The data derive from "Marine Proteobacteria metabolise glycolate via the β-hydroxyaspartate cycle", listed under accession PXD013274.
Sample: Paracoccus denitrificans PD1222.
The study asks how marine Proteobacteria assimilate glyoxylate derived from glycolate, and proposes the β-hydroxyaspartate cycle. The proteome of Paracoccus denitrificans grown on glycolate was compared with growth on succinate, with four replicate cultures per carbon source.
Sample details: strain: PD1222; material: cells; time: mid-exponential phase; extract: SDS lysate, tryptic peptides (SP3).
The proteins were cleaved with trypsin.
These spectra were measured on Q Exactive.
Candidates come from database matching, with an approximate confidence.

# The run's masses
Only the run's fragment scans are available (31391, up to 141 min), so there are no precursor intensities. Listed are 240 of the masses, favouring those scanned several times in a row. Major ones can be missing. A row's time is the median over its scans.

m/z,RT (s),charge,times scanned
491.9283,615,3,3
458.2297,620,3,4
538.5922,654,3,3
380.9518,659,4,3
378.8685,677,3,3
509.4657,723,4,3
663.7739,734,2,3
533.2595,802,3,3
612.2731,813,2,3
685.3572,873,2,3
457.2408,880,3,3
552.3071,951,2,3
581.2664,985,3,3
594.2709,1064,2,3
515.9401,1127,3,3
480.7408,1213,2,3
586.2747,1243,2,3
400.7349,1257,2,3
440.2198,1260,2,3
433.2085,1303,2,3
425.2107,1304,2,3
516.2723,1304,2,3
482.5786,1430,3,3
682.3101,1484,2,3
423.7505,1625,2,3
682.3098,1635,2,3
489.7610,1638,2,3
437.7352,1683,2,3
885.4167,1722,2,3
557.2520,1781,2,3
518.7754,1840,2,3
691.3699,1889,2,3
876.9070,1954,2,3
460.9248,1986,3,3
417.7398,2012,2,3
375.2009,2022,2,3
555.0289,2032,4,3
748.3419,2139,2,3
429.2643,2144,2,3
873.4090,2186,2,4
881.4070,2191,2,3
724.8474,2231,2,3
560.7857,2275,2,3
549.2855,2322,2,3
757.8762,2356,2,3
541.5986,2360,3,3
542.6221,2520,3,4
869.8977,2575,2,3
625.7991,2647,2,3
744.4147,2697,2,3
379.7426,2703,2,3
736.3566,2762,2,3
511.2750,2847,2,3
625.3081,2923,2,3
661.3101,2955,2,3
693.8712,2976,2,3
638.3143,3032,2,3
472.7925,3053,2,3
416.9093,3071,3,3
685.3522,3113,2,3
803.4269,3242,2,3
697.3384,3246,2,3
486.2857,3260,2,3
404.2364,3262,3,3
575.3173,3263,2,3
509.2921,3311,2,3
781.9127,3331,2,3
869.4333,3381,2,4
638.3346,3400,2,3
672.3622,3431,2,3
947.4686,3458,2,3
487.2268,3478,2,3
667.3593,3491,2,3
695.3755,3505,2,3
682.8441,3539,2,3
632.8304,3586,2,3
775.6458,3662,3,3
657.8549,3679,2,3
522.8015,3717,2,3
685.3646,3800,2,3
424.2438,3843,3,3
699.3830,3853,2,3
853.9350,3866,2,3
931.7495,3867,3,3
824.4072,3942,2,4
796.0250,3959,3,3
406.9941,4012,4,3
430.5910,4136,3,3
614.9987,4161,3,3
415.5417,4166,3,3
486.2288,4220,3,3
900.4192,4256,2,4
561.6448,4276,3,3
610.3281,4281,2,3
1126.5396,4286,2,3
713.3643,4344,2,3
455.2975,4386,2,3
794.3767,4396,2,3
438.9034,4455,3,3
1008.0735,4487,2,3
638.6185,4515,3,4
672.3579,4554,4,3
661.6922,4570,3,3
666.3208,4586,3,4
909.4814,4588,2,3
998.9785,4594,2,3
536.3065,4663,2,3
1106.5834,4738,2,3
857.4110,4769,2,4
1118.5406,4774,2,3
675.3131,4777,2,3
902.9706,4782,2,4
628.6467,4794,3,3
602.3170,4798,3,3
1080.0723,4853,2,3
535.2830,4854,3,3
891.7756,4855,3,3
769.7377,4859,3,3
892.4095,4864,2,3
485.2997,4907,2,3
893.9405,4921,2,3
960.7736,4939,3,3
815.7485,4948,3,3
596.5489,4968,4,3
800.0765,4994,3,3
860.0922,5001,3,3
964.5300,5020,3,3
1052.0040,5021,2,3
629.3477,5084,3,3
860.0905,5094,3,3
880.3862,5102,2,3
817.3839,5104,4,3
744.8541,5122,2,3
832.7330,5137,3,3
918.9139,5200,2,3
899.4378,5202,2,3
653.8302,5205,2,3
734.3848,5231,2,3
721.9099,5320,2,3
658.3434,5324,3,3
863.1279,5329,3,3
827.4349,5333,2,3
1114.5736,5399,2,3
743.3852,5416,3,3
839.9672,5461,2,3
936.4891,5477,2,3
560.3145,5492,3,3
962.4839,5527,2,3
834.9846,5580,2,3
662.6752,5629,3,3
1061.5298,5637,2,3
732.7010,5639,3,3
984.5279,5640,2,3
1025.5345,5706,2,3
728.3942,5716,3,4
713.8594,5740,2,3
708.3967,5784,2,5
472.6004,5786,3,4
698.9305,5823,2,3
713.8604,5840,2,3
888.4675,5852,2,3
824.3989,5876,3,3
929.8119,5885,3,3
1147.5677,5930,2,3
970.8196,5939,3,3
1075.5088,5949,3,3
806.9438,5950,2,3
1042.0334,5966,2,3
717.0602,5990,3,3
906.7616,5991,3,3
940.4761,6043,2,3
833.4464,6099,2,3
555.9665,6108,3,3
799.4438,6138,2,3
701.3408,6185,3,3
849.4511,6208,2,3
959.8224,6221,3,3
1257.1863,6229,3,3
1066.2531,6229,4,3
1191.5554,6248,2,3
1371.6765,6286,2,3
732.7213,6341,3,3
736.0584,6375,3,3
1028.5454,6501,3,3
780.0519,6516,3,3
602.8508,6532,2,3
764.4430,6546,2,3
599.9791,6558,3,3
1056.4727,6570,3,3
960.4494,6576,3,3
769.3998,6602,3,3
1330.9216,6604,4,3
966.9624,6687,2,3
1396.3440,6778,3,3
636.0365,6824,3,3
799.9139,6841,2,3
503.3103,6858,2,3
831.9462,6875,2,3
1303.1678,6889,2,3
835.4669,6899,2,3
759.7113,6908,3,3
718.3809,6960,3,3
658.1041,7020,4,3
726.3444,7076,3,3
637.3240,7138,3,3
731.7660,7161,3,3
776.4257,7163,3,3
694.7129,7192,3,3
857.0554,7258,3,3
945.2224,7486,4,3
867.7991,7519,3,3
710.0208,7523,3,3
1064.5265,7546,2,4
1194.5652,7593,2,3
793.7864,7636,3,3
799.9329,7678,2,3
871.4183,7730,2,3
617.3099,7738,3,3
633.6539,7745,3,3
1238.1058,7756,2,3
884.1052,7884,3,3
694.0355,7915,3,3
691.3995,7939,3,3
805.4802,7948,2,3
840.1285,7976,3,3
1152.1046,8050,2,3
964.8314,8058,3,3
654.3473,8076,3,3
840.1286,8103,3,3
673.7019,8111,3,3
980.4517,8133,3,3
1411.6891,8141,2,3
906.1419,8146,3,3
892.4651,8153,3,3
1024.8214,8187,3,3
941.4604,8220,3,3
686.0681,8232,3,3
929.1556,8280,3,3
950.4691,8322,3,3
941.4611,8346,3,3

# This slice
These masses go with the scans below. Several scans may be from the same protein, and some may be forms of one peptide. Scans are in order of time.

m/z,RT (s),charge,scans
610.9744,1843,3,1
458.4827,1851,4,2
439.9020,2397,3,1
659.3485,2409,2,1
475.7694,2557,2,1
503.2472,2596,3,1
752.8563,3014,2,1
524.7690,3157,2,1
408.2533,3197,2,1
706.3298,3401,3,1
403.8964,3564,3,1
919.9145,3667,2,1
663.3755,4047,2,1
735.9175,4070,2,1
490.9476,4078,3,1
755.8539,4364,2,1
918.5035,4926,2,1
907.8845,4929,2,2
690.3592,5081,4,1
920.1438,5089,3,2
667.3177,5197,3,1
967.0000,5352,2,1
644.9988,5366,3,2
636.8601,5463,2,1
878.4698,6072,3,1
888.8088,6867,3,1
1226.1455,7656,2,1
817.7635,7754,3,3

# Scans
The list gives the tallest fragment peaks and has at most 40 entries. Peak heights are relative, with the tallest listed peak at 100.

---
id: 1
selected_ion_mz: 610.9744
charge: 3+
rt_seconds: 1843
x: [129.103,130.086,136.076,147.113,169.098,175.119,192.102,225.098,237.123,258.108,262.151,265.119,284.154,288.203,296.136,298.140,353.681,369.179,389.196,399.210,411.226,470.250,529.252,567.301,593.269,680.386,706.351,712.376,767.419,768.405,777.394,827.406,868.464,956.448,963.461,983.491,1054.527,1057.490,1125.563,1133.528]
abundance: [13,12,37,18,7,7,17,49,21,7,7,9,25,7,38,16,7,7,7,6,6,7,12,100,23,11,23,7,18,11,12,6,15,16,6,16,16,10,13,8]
ID: SHAPAEIAADTSLPAHSR
ID confidence: 0.99
Alternatives: nothing close
Identified fragments: 169.10 = int AP, 175.12 = y1, 225.10 = b2, 258.11 = int AAD, 262.15 = y2, 284.15 = y5^2, 296.14 = b3, 298.14 = int PAE, 353.68 = b7^2, 369.18 = int APAE, 389.20 = b8^2, 399.21 = y3, 411.23 = int PAEI, 470.25 = y4, 567.30 = y5, 593.27 = b6, 680.39 = y6, 706.35 = b7, 767.42 = y7, 777.39 = b8, 868.46 = y8, 963.46 = b10, 983.49 = y9, 1054.53 = y10, 1125.56 = y11, 1133.53 = b12-H2O
Probable co-eluting peptide: YTEDHEWLK, 2+, precursor 610.78. Ions: 147.11 = y1, 265.12 = b2, 712.38 = y5, 827.41 = y6, 956.45 = y7, 1057.49 = y8

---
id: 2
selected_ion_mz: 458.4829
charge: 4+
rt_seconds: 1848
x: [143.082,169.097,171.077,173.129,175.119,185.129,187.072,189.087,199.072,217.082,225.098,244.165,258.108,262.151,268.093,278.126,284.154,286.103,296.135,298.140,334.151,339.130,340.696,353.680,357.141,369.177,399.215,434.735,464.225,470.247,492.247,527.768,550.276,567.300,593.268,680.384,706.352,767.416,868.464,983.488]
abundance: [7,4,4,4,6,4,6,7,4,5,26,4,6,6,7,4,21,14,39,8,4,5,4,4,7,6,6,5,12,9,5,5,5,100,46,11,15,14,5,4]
The same neutral mass as scan 1, in a different charge state and at about the same time. Shared peaks include scan 1's y3, y4, y5, y5^2, y6, y7, y8 and y9.
ID: SHAPAEIAADTSLPAHSR
ID confidence: 0.99
Alternatives: nothing close
Identified fragments: 143.08 = int AA, 169.10 = int AP, 171.08 = int TS-H2O, 175.12 = y1, 185.13 = int IA, 187.07 = int AD, 189.09 = int TS, 199.07 = int DT-H2O, 217.08 = int DT, 225.10 = b2, 258.11 = int AAD, 262.15 = y2, 278.13 = b3-H2O, 284.15 = y5^2, 296.14 = b3, 298.14 = int PAE, 340.70 = y6^2, 353.68 = b7^2, 369.18 = int APAE, 399.22 = y3, 434.74 = y8^2, 464.23 = b5, 470.25 = y4, 492.25 = y9^2, 527.77 = y10^2, 550.28 = y5-NH3, 567.30 = y5, 593.27 = b6, 680.38 = y6, 706.35 = b7, 767.42 = y7, 868.46 = y8, 983.49 = y9

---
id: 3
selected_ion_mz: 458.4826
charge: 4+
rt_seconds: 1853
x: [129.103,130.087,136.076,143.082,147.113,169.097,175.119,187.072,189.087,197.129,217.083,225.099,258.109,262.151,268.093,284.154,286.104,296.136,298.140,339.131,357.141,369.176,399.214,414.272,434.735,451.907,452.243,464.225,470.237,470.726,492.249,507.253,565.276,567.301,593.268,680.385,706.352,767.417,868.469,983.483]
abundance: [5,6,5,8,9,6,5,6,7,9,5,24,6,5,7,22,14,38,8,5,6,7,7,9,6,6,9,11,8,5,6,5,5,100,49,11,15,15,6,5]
The same neutral mass as scan 1, in a different charge state and at about the same time. Recurring here: scan 1's y2, y3, y5, y5^2, y6, y7, y8 and y9.
ID: SHAPAEIAADTSLPAHSR
ID confidence: 0.99
Alternatives: nothing close
Identified fragments: 143.08 = int AA, 169.10 = int AP, 175.12 = y1, 187.07 = int AD, 189.09 = int TS, 217.08 = int DT, 225.10 = b2, 258.11 = int AAD, 262.15 = y2, 284.15 = y5^2, 296.14 = b3, 298.14 = int PAE, 369.18 = int APAE, 399.21 = y3, 434.74 = y8^2, 464.23 = b5, 492.25 = y9^2, 565.28 = a6, 567.30 = y5, 593.27 = b6, 680.39 = y6, 706.35 = b7, 767.42 = y7, 868.47 = y8, 983.48 = y9

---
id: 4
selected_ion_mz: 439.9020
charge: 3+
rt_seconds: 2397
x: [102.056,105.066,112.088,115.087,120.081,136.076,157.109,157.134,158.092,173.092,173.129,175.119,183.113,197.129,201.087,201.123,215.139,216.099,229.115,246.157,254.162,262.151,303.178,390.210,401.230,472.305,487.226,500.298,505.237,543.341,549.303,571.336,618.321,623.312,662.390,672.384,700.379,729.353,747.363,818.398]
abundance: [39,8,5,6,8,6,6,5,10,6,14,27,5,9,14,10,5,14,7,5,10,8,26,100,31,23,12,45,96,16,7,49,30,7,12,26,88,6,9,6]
ID: RPFVAELDSGAR
ID confidence: 0.99
Alternatives: nothing close
Identified fragments: 102.06 = immonium E, 112.09 = immonium R-NH3, 120.08 = immonium F, 157.11 = y1-H2O, 158.09 = y1-NH3, 173.09 = int AE-CO, 175.12 = y1, 201.09 = int AE, 216.10 = int SGA, 246.16 = y2, 254.16 = b2, 303.18 = y3, 390.21 = y4, 401.23 = b3, 472.31 = a4, 487.23 = y5-H2O, 500.30 = b4, 505.24 = y5, 543.34 = a5, 571.34 = b5, 618.32 = y6, 672.38 = a6, 700.38 = b6, 729.35 = y7-H2O, 747.36 = y7, 818.40 = y8

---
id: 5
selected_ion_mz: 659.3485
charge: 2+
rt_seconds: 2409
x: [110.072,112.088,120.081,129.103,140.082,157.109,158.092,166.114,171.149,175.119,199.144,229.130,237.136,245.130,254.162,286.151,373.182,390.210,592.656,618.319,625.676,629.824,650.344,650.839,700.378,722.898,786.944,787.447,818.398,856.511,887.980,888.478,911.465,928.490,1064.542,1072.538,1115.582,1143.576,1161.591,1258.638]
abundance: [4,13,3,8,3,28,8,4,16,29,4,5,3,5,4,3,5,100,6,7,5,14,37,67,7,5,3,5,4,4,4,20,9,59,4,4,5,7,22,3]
Same neutral mass as scan 4, at another charge and at about the same time. The peaks in common include that scan's b2, b6, y1, y4, y6 and y8.
ID: RPFVAELDSGAR
ID confidence: 0.99
Alternatives: nothing close
Identified fragments: 112.09 = immonium R-NH3, 120.08 = immonium F, 157.11 = y1-H2O, 158.09 = y1-NH3, 175.12 = y1, 229.13 = y2-NH3, 237.14 = b2-NH3, 245.13 = int PF, 254.16 = b2, 286.15 = y3-NH3, 373.18 = y4-NH3, 390.21 = y4, 618.32 = y6, 650.34 = parent-H2O^2, 650.84 = parent-NH3^2, 700.38 = b6, 818.40 = y8, 911.47 = b8-NH3, 928.49 = b8, 1064.54 = y10, 1072.54 = b10, 1115.58 = a11, 1143.58 = b11, 1161.59 = y11

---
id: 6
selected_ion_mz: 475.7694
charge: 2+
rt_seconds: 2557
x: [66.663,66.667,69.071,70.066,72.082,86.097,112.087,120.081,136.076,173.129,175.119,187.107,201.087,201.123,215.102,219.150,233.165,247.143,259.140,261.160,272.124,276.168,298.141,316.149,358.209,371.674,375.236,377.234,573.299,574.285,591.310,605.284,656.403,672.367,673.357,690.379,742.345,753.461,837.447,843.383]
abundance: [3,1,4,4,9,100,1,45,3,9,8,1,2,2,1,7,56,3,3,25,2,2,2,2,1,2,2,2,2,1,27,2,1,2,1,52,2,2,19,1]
ID: IFVDTVTR
ID confidence: 0.99
Alternatives: nothing close
Identified fragments: 72.08 = immonium V, 86.10 = immonium L/I, 112.09 = immonium R-NH3, 120.08 = immonium F, 173.13 = int TV-CO, 175.12 = y1, 187.11 = int VD-CO, 201.12 = int TV, 215.10 = int VD, 219.15 = int FV-CO, 233.17 = a2, 247.14 = int FV, 259.14 = y2-NH3, 261.16 = b2, 276.17 = y2, 298.14 = int VDT-H2O, 316.15 = int VDT, 358.21 = y3-NH3, 375.24 = y3, 573.30 = y5-H2O, 574.29 = y5-NH3, 591.31 = y5, 672.37 = y6-H2O, 673.36 = y6-NH3, 690.38 = y6, 837.45 = y7

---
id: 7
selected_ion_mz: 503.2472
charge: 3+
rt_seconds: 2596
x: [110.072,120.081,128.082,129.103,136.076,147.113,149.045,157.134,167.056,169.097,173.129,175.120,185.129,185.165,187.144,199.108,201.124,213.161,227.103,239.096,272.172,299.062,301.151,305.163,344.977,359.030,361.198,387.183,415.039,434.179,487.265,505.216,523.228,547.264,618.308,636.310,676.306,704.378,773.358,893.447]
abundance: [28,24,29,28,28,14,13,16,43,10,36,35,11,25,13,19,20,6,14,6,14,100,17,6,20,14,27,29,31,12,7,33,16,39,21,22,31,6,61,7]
ID: EQGHALVPEGEWR
ID confidence: 0.99
Alternatives: nothing close
Identified fragments: 110.07 = immonium H, 175.12 = y1, 361.20 = y2, 387.18 = y6^2, 434.18 = b4-H2O, 505.22 = b5-H2O, 523.23 = b5, 547.26 = y4, 636.31 = b6, 676.31 = y5, 773.36 = y6

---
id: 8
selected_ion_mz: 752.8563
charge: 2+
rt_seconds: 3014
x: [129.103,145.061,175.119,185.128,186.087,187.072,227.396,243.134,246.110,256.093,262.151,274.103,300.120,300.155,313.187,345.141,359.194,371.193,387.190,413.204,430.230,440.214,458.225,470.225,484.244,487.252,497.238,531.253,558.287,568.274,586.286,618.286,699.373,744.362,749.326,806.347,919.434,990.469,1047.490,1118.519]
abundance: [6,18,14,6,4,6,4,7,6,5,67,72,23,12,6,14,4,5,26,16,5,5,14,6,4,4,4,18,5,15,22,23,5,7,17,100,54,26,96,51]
ID: SGELAGAIGMSGPDSR
ID confidence: 0.99
Alternatives: nothing close
Identified fragments: 145.06 = b2, 175.12 = y1, 185.13 = int LA, 187.07 = int GE, 243.13 = int EL, 246.11 = a3, 256.09 = b3-H2O, 262.15 = y2, 274.10 = b3, 300.12 = int PDS, 300.16 = int GEL, 313.19 = int LAGA, 359.19 = a4, 371.19 = int GELA, 387.19 = b4, 430.23 = a5, 440.21 = b5-H2O, 458.23 = b5, 497.24 = b6-H2O, 531.25 = y5, 558.29 = a7, 568.27 = b7-H2O, 586.29 = b7, 618.29 = y6, 699.37 = b8, 749.33 = y7, 806.35 = y8, 919.43 = y9, 990.47 = y10, 1047.49 = y11, 1118.52 = y12

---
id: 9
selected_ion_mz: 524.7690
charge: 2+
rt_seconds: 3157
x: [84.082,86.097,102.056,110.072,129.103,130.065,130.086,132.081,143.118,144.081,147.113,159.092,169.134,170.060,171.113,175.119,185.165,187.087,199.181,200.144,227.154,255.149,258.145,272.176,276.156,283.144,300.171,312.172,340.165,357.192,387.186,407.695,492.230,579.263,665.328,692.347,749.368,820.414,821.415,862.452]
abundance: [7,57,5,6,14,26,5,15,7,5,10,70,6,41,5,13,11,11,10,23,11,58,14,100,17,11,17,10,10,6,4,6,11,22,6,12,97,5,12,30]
ID: WLGLSSEEK
ID confidence: 0.99
Alternatives: nothing close
Identified fragments: 84.08 = immonium K-NH3, 86.10 = immonium L/I, 102.06 = immonium E, 129.10 = y1-H2O, 130.09 = y1-NH3, 143.12 = int LG-CO, 147.11 = y1, 159.09 = immonium W, 171.11 = int LG, 258.15 = y2-H2O, 272.18 = a2, 276.16 = y2, 300.17 = b2, 357.19 = b3, 387.19 = y3-H2O, 492.23 = y4, 579.26 = y5, 692.35 = y6, 749.37 = y7, 862.45 = y8

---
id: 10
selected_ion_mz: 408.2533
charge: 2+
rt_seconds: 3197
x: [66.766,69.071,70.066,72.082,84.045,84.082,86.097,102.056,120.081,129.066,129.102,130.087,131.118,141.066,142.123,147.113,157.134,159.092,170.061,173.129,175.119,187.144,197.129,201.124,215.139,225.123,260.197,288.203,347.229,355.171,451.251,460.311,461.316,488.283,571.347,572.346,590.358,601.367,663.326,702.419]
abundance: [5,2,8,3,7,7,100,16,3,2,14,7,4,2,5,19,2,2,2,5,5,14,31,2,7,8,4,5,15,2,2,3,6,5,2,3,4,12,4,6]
ID: ITLAELR
ID confidence: 0.95
Alternatives: nothing close
Identified fragments: 84.05 = immonium E-H2O, 86.10 = immonium L/I, 102.06 = immonium E, 175.12 = y1, 187.14 = a2, 197.13 = b2-H2O, 215.14 = b2, 288.20 = y2, 488.28 = y4, 601.37 = y5, 702.42 = y6

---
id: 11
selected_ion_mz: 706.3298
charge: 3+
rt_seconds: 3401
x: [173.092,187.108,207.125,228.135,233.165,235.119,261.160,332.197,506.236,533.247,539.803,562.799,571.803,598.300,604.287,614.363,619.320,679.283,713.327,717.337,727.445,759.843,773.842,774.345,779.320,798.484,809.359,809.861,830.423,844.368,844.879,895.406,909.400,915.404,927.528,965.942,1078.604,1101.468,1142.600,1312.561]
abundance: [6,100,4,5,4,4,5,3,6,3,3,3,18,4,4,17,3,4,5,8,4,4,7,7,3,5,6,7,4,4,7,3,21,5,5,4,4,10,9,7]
ID: FLAEHDMAGEPNPHAAEIPA
ID confidence: 0.99
Alternatives: nothing close
Identified fragments: 187.11 = y2, 207.13 = int PH-CO, 233.17 = a2, 235.12 = int PH, 261.16 = b2, 332.20 = b3, 506.24 = int PHAAE, 598.30 = b5, 619.32 = int PHAAEI, 713.33 = b6, 773.84 = b14^2, 774.35 = b14^2 M+1, 809.36 = b15^2, 809.86 = b15^2 M+1, 844.37 = b7, 844.88 = b16^2, 909.40 = b17^2, 915.40 = b8, 965.94 = b18^2, 1101.47 = b10, 1312.56 = b12

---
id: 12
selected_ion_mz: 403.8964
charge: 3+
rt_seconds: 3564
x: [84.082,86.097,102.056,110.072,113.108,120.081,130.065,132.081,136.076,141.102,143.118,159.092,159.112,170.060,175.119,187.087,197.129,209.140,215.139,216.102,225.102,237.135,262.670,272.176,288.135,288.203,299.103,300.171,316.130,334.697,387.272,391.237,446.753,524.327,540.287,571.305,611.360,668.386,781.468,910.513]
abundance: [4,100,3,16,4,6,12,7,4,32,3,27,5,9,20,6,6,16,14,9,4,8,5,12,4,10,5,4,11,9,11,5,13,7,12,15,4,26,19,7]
ID: IWELGSHVIR
ID confidence: 0.98
Alternatives: nothing close
Identified fragments: 86.10 = immonium L/I, 102.06 = immonium E, 110.07 = immonium H, 159.09 = immonium W, 175.12 = y1, 209.14 = int HV-CO, 237.14 = int HV, 262.67 = y4^2, 272.18 = a2, 288.14 = int WE-CO, 288.20 = y2, 300.17 = b2, 316.13 = int WE, 334.70 = y6^2, 387.27 = y3, 391.24 = y7^2, 446.75 = y8-H2O^2, 524.33 = y4, 540.29 = y9-NH3^2, 611.36 = y5, 668.39 = y6, 781.47 = y7, 910.51 = y8

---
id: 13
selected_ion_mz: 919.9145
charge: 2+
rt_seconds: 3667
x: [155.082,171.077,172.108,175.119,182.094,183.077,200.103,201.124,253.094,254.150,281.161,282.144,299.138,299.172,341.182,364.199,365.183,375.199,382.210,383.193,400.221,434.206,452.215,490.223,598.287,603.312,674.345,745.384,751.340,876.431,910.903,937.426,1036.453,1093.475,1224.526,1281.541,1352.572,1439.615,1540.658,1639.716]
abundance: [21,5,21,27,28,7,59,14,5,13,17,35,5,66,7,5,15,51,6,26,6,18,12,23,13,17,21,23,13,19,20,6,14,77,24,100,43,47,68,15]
ID: QAVTSAGMGC(+57.02)MAALDAER
ID confidence: 0.99
Alternatives: nothing close
Identified fragments: 172.11 = a2, 175.12 = y1, 182.09 = b2-H2O, 183.08 = b2-NH3, 200.10 = b2, 201.12 = int VT, 281.16 = b3-H2O, 282.14 = b3-NH3, 299.17 = b3, 375.20 = y3, 382.21 = b4-H2O, 383.19 = b4-NH3, 400.22 = b4, 490.22 = y4, 598.29 = b7-NH3, 603.31 = y5, 674.35 = y6, 745.38 = y7, 876.43 = y8, 910.90 = parent-H2O^2, 1036.45 = y9, 1093.48 = y10, 1224.53 = y11, 1281.54 = y12, 1352.57 = y13, 1439.62 = y14, 1540.66 = y15, 1639.72 = y16

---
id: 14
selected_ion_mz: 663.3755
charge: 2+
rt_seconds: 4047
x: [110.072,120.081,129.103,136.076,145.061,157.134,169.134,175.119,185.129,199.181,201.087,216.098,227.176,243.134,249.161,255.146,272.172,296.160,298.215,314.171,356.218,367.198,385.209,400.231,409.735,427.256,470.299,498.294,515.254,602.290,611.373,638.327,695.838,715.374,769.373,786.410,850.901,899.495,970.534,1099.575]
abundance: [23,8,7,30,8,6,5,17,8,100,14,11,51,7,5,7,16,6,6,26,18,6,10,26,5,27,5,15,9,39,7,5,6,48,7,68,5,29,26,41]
ID: LIEALALSDQPR
ID confidence: 0.99
Alternatives: nothing close
Identified fragments: 157.13 = int AL-CO, 175.12 = y1, 185.13 = int AL, 199.18 = a2, 201.09 = int EA, 227.18 = b2, 243.13 = int IE, 255.15 = y2-NH3, 272.17 = y2, 296.16 = int IEA-H2O, 298.22 = int LAL, 314.17 = int IEA, 356.22 = b3, 385.21 = int EALA, 400.23 = y3, 427.26 = b4, 515.25 = y4, 602.29 = y5, 611.37 = b6, 715.37 = y6, 786.41 = y7, 899.50 = y8, 970.53 = y9, 1099.58 = y10

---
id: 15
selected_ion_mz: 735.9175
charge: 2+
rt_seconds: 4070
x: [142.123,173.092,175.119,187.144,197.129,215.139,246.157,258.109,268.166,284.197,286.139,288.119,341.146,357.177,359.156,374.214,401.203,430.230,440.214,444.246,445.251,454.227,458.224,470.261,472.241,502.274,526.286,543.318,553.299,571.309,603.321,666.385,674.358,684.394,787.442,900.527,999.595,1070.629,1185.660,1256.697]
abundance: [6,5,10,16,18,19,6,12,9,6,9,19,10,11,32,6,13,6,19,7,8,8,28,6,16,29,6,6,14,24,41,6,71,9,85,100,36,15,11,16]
ID: ITADAVILATGAQAR
ID confidence: 0.99
Alternatives: nothing close
Identified fragments: 173.09 = int TA, 175.12 = y1, 187.14 = a2, 197.13 = b2-H2O, 215.14 = b2, 246.16 = y2, 258.11 = int ADA, 268.17 = b3-H2O, 284.20 = int AVI, 286.14 = int DAV, 288.12 = int TAD, 357.18 = int ADAV, 359.16 = int TADA, 374.21 = y3, 401.20 = b4, 444.25 = a5, 445.25 = y4, 454.23 = b5-H2O, 472.24 = b5, 502.27 = y5, 543.32 = a6, 553.30 = b6-H2O, 571.31 = b6, 603.32 = y6, 666.39 = b7-H2O, 674.36 = y7, 684.39 = b7, 787.44 = y8, 900.53 = y9, 999.60 = y10, 1070.63 = y11, 1185.66 = y12, 1256.70 = y13

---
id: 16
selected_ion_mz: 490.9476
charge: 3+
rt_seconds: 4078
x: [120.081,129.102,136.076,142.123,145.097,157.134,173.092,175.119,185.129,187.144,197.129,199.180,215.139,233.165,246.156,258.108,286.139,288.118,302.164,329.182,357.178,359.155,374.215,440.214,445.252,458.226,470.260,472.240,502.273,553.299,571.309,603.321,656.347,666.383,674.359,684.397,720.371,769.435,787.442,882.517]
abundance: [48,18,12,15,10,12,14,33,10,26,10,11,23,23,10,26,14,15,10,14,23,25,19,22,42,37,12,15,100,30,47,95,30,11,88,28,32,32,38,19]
The same neutral mass as scan 15, in a different charge state and at about the same time. Shared peaks include scan 15's y1, y2, y3, y4, y5, y6, y7 and y8.
ID: ITADAVILATGAQAR
ID confidence: 0.99
Alternatives: nothing close
Identified fragments: 145.10 = int TA-CO, 157.13 = int LA-CO, 173.09 = int TA, 175.12 = y1, 185.13 = int LA, 187.14 = a2, 197.13 = b2-H2O, 215.14 = b2, 246.16 = y2, 258.11 = int ADA, 286.14 = int DAV, 288.12 = int TAD, 302.16 = y6^2, 357.18 = int ADAV, 359.16 = int TADA, 374.22 = y3, 445.25 = y4, 472.24 = b5, 502.27 = y5, 553.30 = b6-H2O, 571.31 = b6, 603.32 = y6, 656.35 = y7-H2O, 666.38 = b7-H2O, 674.36 = y7, 684.40 = b7, 769.44 = y8-H2O, 787.44 = y8, 882.52 = y9-H2O

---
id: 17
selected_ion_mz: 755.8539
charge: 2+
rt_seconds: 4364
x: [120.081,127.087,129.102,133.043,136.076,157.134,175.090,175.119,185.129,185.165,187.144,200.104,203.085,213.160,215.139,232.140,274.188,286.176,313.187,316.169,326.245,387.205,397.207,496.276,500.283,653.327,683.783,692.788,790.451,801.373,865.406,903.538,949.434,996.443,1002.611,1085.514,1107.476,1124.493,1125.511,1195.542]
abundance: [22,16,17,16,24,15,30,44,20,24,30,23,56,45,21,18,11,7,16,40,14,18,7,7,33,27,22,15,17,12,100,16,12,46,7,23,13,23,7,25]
ID: AMLAQMPDSYLDR
ID confidence: 0.99
Alternatives: nothing close
Identified fragments: 136.08 = immonium Y, 157.13 = int LA-CO, 175.09 = a2, 175.12 = y1, 185.13 = int LA, 200.10 = int AQ, 203.09 = b2, 313.19 = int LAQ, 316.17 = b3, 387.21 = b4, 653.33 = y5, 865.41 = y7, 996.44 = y8, 1107.48 = y9-NH3, 1124.49 = y9, 1195.54 = y10

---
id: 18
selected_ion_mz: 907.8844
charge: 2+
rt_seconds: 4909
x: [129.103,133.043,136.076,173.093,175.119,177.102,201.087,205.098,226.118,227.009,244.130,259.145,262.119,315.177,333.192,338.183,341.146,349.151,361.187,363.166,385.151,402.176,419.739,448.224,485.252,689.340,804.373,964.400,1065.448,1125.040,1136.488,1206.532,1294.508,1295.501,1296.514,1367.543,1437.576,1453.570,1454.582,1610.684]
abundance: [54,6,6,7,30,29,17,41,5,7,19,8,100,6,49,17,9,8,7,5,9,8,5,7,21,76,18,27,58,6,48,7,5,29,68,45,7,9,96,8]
ID: GFGVSAC(+57.02)ATC(+57.02)DGFFYR
ID confidence: 0.99
Alternatives: nothing close
Identified fragments: 133.04 = immonium C(cam), 136.08 = immonium Y, 173.09 = int AT, 175.12 = y1, 177.10 = a2, 205.10 = b2, 226.12 = int GVS-H2O, 244.13 = int GVS, 262.12 = b3, 333.19 = a4, 338.18 = y2, 361.19 = b4, 448.22 = b5, 485.25 = y3, 689.34 = y5, 804.37 = y6, 964.40 = y7, 1065.45 = y8, 1136.49 = y9, 1296.51 = y10, 1367.54 = y11, 1454.58 = y12, 1610.68 = y14

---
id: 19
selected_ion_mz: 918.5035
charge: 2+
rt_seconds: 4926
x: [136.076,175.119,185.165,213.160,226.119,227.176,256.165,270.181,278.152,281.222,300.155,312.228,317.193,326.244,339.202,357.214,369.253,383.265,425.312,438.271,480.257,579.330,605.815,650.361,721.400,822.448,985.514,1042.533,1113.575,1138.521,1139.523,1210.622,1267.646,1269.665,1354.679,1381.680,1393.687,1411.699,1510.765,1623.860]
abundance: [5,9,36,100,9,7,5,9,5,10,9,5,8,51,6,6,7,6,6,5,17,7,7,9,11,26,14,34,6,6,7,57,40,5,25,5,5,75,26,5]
ID: VLIVGSGPAGYTAAVYAAR
ID confidence: 0.99
Alternatives: nothing close
Identified fragments: 136.08 = immonium Y, 175.12 = y1, 185.17 = a2, 213.16 = b2, 226.12 = int GPA, 227.18 = int LI, 270.18 = int IVG, 317.19 = y3, 326.24 = b3, 357.21 = int IVGS, 383.27 = int LIVG, 425.31 = b4, 480.26 = y4, 579.33 = y5, 605.82 = y12^2, 650.36 = y6, 721.40 = y7, 822.45 = y8, 985.51 = y9, 1042.53 = y10, 1113.58 = y11, 1210.62 = y12, 1267.65 = y13, 1354.68 = y14, 1393.69 = y15-H2O, 1411.70 = y15, 1510.77 = y16, 1623.86 = y17

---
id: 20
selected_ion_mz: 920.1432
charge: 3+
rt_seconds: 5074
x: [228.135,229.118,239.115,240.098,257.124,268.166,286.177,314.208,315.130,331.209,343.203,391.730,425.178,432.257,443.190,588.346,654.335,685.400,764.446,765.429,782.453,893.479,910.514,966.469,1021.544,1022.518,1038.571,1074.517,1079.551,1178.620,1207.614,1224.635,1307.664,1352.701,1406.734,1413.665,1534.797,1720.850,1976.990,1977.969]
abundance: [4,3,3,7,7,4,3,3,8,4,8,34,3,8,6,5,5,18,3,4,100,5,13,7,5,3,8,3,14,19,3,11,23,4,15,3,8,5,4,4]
ID: VSVLWDHELVEVQGEQQPPGVTGVR
ID confidence: 0.99
Alternatives: nothing close
Identified fragments: 228.14 = int VQ, 229.12 = int VE, 257.12 = int QQ, 268.17 = b3-H2O, 286.18 = b3, 315.13 = int QGE, 331.21 = y3, 343.20 = y7^2, 391.73 = y8^2, 432.26 = y4, 443.19 = int QGEQ, 588.35 = y6, 654.34 = b11^2, 685.40 = y7, 764.45 = y8-H2O, 765.43 = y8-NH3, 782.45 = y8, 893.48 = y9-NH3, 910.51 = y9, 966.47 = b8, 1021.54 = y10-NH3, 1038.57 = y10, 1079.55 = b9, 1178.62 = b10, 1207.61 = y12-NH3, 1224.64 = y12, 1307.66 = b11, 1352.70 = y13, 1406.73 = b12, 1534.80 = b13, 1720.85 = b15, 1976.99 = b17

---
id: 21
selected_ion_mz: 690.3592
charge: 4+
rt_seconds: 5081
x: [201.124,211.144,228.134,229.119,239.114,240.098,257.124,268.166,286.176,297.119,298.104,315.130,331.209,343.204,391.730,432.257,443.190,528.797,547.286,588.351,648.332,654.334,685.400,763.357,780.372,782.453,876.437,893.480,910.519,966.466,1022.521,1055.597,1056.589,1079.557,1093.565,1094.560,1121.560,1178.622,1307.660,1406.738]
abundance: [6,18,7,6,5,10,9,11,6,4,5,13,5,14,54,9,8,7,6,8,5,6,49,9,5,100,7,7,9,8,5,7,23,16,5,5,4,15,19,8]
The same neutral mass as scan 20, in a different charge state and at about the same time. Recurring here: scan 20's y3, y4, y6, y7, y7^2, y8, y8^2 and y9.
ID: VSVLWDHELVEVQGEQQPPGVTGVR
ID confidence: 0.99
Alternatives: nothing close
Identified fragments: 201.12 = int VT, 228.13 = int VQ, 229.12 = int VE, 257.12 = int QQ, 268.17 = b3-H2O, 286.18 = b3, 297.12 = int QGE-H2O, 315.13 = int QGE, 331.21 = y3, 343.20 = y7^2, 391.73 = y8^2, 432.26 = y4, 443.19 = int QGEQ, 588.35 = y6, 654.33 = b11^2, 685.40 = y7, 782.45 = y8, 893.48 = y9-NH3, 910.52 = y9, 966.47 = b8, 1079.56 = b9, 1178.62 = b10, 1307.66 = b11, 1406.74 = b12

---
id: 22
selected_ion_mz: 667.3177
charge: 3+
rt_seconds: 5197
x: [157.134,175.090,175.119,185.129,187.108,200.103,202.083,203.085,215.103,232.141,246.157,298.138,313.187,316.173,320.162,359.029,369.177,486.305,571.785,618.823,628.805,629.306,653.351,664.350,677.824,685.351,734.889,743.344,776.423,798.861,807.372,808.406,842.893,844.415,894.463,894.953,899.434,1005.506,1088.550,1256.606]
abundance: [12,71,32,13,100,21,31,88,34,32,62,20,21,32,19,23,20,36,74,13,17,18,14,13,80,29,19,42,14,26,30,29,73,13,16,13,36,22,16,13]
Compared with scan 17, this peptide measures about 489.24 Da heavier. The peaks in common include scan 17's b2, b3 and y1.
ID: AMLAQMPDSYLDRFEGR
ID confidence: 0.99
Alternatives: nothing close
Identified fragments: 157.13 = int LA-CO, 175.09 = a2, 175.12 = y1, 185.13 = int LA, 200.10 = int AQ, 203.09 = b2, 232.14 = y2, 313.19 = int LAQ, 316.17 = b3, 571.79 = y9^2, 664.35 = y5, 677.82 = y11^2, 798.86 = y13-NH3^2, 807.37 = y13^2, 842.89 = y14^2, 899.43 = y15^2

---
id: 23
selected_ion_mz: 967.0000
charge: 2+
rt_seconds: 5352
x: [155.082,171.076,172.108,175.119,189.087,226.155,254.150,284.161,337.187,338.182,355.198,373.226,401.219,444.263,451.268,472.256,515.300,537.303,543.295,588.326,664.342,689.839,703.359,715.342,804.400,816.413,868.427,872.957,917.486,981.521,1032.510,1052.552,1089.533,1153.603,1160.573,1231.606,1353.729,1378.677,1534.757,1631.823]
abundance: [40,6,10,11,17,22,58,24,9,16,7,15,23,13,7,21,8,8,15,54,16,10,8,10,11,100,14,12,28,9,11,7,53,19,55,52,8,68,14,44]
ID: TSIPGVFAAGDLTDHIYR
ID confidence: 0.90
Alternatives: nothing close
Identified fragments: 155.08 = int PG, 171.08 = b2-H2O, 175.12 = y1, 189.09 = b2, 254.15 = int PGV, 284.16 = b3-H2O, 338.18 = y2, 355.20 = int SIPG, 401.22 = int PGVF, 451.27 = y3, 472.26 = int PGVFA, 537.30 = b6-H2O, 543.30 = int PGVFAA, 588.33 = y4, 689.84 = y12^2, 703.36 = y5, 804.40 = y6, 816.41 = y15^2, 872.96 = y16^2, 917.49 = y7, 1032.51 = y8, 1089.53 = y9, 1160.57 = y10, 1231.61 = y11, 1378.68 = y12, 1534.76 = y14, 1631.82 = y15

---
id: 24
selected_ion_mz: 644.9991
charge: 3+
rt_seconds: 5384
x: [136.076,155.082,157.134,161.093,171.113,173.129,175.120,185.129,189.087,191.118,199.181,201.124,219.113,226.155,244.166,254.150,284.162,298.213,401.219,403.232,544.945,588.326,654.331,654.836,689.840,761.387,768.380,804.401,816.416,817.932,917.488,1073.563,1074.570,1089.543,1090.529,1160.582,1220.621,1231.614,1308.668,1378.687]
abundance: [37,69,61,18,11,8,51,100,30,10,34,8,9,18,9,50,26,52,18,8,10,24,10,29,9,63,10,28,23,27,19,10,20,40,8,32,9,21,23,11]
Same neutral mass as scan 23, at another charge. Recurring here: that scan's y6, y7, y9, y10, y11, y12, y12^2 and y15^2.
ID: TSIPGVFAAGDLTDHIYR
ID confidence: 0.99
Alternatives: nothing close
Identified fragments: 136.08 = immonium Y, 161.09 = a2, 175.12 = y1, 189.09 = b2, 254.15 = int PGV, 284.16 = b3-H2O, 401.22 = int PGVF, 588.33 = y4, 689.84 = y12^2, 804.40 = y6, 816.42 = y15^2, 917.49 = y7, 1089.54 = y9, 1160.58 = y10, 1231.61 = y11, 1378.69 = y12

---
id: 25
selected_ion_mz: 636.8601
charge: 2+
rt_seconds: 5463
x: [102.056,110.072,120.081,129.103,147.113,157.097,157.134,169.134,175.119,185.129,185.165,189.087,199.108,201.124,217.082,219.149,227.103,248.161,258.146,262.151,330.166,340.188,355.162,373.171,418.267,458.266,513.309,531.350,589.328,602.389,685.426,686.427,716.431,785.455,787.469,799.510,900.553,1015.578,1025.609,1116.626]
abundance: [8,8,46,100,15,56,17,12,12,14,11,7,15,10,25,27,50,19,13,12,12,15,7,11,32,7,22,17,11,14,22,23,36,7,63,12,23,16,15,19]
ID: GVTDLANALGLTK
ID confidence: 0.99
Alternatives: nothing close
Identified fragments: 129.10 = a2, 147.11 = y1, 157.10 = b2, 157.13 = int LA-CO, 185.13 = int LA, 189.09 = int TD-CO, 201.12 = int VT, 217.08 = int TD, 248.16 = y2, 258.15 = b3, 330.17 = int TDL, 355.16 = b4-H2O, 373.17 = b4, 418.27 = y4, 531.35 = y5, 602.39 = y6, 716.43 = y7, 787.47 = y8, 900.55 = y9, 1015.58 = y10, 1116.63 = y11

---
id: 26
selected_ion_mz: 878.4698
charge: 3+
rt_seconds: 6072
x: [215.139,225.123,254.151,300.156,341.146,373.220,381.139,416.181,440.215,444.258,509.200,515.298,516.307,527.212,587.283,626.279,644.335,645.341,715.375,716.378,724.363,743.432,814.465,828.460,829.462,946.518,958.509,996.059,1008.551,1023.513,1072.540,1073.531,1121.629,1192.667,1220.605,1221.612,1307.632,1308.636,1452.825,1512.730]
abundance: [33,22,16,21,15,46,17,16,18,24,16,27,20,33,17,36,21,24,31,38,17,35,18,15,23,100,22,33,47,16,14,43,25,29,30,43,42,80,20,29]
ID: QGTEQVVPADGVFIAIGHAPASELVK
ID confidence: 0.90
Alternatives: nothing close
Identified fragments: 341.15 = int PADG, 416.18 = b4, 440.22 = int PADGV, 527.21 = b5-NH3, 587.28 = int PADGVF, 626.28 = b6-NH3, 724.36 = b7-H2O, 743.43 = y7, 814.47 = y8, 946.52 = y19^2, 996.06 = y20^2, 1008.55 = y10, 1073.53 = b22^2, 1121.63 = y11, 1192.67 = y12, 1452.83 = y14
Probable co-eluting peptide: ELGFSFDELAEAAPTR, 2+, precursor 876.93. Ions: 300.16 = b3, 373.22 = y3, 444.26 = y4, 515.30 = y5, 644.34 = y6, 715.38 = y7, 828.46 = y8

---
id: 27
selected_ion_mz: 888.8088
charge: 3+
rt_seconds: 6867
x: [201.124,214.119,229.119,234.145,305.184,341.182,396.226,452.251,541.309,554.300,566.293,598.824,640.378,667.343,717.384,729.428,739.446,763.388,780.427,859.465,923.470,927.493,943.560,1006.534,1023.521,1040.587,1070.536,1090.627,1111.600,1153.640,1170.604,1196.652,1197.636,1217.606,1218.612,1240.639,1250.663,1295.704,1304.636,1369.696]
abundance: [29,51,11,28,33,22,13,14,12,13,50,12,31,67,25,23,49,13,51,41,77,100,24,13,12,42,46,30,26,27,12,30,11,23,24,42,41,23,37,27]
ID: GREVVVVGGGNTAVEEALFLTNFASK
ID confidence: 0.99
Alternatives: nothing close
Identified fragments: 201.12 = int EV-CO, 214.12 = int VGG, 229.12 = int EV, 234.15 = y2, 305.18 = y3, 452.25 = y4, 541.31 = b5, 554.30 = b12-H2O^2, 566.29 = y5, 598.82 = b13^2, 640.38 = b6, 667.34 = y6, 739.45 = b7, 780.43 = y7, 927.49 = y8, 1006.53 = b11-H2O, 1040.59 = y9, 1196.65 = b13, 1295.70 = b14, 1369.70 = y12

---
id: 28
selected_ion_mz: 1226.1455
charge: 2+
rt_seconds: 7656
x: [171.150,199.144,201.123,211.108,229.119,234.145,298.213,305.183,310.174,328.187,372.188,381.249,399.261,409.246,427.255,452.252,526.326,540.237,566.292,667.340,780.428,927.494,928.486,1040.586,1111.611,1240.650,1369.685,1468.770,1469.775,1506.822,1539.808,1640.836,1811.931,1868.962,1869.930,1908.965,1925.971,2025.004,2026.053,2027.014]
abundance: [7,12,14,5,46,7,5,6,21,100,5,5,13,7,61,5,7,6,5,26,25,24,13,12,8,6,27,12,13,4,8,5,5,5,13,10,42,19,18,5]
Relative to scan 27, this peptide measures about 213.13 Da lighter. Shared peaks include that scan's y3, y4, y5, y6, y7, y8, y9 and y12. Shifted by that mass: scan 27's b5 to 328.19 (b3 here), b6 to 427.26 (b4 here), b7 to 526.33 (b5 here).
ID: EVVVVGGGNTAVEEALFLTNFASK
ID confidence: 0.99
Alternatives: nothing close
Identified fragments: 171.15 = int VV-CO, 199.14 = int VV, 201.12 = a2, 211.11 = b2-H2O, 229.12 = b2, 234.15 = y2, 298.21 = int VVV, 305.18 = y3, 310.17 = b3-H2O, 328.19 = b3, 399.26 = a4, 409.25 = b4-H2O, 427.26 = b4, 452.25 = y4, 526.33 = b5, 566.29 = y5, 667.34 = y6, 780.43 = y7, 927.49 = y8, 1040.59 = y9, 1111.61 = y10, 1240.65 = y11, 1369.69 = y12, 1468.77 = y13, 1469.78 = y13 M+1, 1539.81 = y14, 1640.84 = y15, 1811.93 = y17, 1868.96 = y18, 1908.97 = y19-NH3, 1925.97 = y19, 2025.00 = y20

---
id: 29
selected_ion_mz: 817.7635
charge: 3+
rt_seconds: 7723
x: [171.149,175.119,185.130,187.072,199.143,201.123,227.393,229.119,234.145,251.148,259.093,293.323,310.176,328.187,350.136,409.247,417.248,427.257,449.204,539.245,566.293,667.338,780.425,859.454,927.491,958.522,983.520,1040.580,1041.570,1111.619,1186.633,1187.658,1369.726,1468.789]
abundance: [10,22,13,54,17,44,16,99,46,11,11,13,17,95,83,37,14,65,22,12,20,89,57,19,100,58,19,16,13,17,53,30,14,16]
Same neutral mass as scan 28, at another charge. The peaks in common include scan 28's y2, y5, y6, y7, y8, y9, y10 and y13.
ID: EVVVVGGGNTAVEEALFLTNFASK
ID confidence: 0.99
Alternatives: nothing close
Identified fragments: 171.15 = int VV-CO, 185.13 = int AL, 199.14 = int VV, 201.12 = a2, 229.12 = b2, 234.15 = y2, 259.09 = int EE, 310.18 = b3-H2O, 328.19 = b3, 409.25 = b4-H2O, 427.26 = b4, 566.29 = y5, 667.34 = y6, 780.43 = y7, 927.49 = y8, 983.52 = b11, 1040.58 = y9, 1111.62 = y10, 1468.79 = y13

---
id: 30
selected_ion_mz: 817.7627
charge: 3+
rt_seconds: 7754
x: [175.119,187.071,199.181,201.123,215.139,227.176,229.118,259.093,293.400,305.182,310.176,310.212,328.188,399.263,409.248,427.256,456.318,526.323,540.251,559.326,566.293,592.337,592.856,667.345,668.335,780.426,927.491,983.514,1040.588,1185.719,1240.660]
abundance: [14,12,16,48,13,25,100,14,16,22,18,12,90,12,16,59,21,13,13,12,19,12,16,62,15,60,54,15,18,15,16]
Same precursor as scan 29. Recurring here: scan 29's b3, b4, b11, y5, y6, y7, y8 and y9.
ID: EVVVVGGGNTAVEEALFLTNFASK
ID confidence: 0.99
Alternatives: nothing close
Identified fragments: 201.12 = a2, 215.14 = int LT, 229.12 = b2, 259.09 = int EE, 305.18 = y3, 310.18 = b3-H2O, 328.19 = b3, 399.26 = a4, 409.25 = b4-H2O, 427.26 = b4, 526.32 = b5, 566.29 = y5, 667.35 = y6, 780.43 = y7, 927.49 = y8, 983.51 = b11, 1040.59 = y9, 1240.66 = y11

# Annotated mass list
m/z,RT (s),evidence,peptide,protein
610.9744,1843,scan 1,SHAPAEIAADTSLPAHSR,Thioredoxin reductase (A1B456)
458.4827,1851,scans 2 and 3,SHAPAEIAADTSLPAHSR,Thioredoxin reductase (A1B456)
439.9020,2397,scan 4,RPFVAELDSGAR,Thioredoxin reductase (A1B456)
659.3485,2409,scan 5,RPFVAELDSGAR,Thioredoxin reductase (A1B456)
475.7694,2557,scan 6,IFVDTVTR,Thioredoxin reductase (A1B456)
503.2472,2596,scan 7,EQGHALVPEGEWR,"Transcriptional regulator, IclR family (A1BAX3)"
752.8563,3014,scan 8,SGELAGAIGMSGPDSR,"Transcriptional regulator, IclR family (A1BAX3)"
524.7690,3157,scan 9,WLGLSSEEK,Thioredoxin reductase (A1B456)
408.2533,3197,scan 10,ITLAELR,"Transcriptional regulator, IclR family (A1BAX3)"
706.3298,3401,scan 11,FLAEHDMAGEPNPHAAEIPA,Thioredoxin reductase (A1B456)
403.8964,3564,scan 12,IWELGSHVIR,"Transcriptional regulator, IclR family (A1BAX3)"
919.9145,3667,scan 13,QAVTSAGMGC(+57.02)MAALDAER,Thioredoxin reductase (A1B456)
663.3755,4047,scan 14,LIEALALSDQPR,"Transcriptional regulator, IclR family (A1BAX3)"
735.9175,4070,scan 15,ITADAVILATGAQAR,Thioredoxin reductase (A1B456)
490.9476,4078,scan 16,ITADAVILATGAQAR,Thioredoxin reductase (A1B456)
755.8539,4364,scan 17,AMLAQMPDSYLDR,"Transcriptional regulator, IclR family (A1BAX3)"
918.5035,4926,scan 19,VLIVGSGPAGYTAAVYAAR,Thioredoxin reductase (A1B456)
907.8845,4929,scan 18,GFGVSAC(+57.02)ATC(+57.02)DGFFYR,Thioredoxin reductase (A1B456)
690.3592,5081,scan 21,VSVLWDHELVEVQGEQQPPGVTGVR,Thioredoxin reductase (A1B456)
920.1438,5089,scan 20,VSVLWDHELVEVQGEQQPPGVTGVR,Thioredoxin reductase (A1B456)
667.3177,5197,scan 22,AMLAQMPDSYLDRFEGR,"Transcriptional regulator, IclR family (A1BAX3)"
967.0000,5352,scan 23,TSIPGVFAAGDLTDHIYR,Thioredoxin reductase (A1B456)
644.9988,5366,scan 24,TSIPGVFAAGDLTDHIYR,Thioredoxin reductase (A1B456)
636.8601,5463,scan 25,GVTDLANALGLTK,"Transcriptional regulator, IclR family (A1BAX3)"
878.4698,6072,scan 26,QGTEQVVPADGVFIAIGHAPASELVK,Thioredoxin reductase (A1B456)
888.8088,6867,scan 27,GREVVVVGGGNTAVEEALFLTNFASK,Thioredoxin reductase (A1B456)
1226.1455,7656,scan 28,EVVVVGGGNTAVEEALFLTNFASK,Thioredoxin reductase (A1B456)
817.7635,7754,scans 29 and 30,EVVVVGGGNTAVEEALFLTNFASK,Thioredoxin reductase (A1B456)

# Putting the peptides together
- Scans 1, 2, 3, 4, 5, 6, 9, 11, 13, 15, 16, 18, 19, 20, 21, 23, 24, 26, 27, 28, 29 and 30: 14 peptides of Thioredoxin reductase (Pden_2208, A1B456). These scans cover residues 2-38, 90-97, 103-138, 141-182, 208-232, 238-263 and 283-338 of its 338 residues.
- Scans 7, 8, 10, 12, 14, 17, 22 and 25: 8 peptides of Transcriptional regulator, IclR family (Pden_4604, A1BAX3). These scans cover residues 11-35, 66-75, 140-156, 166-172, 180-192 and 206-221 of its 251 residues.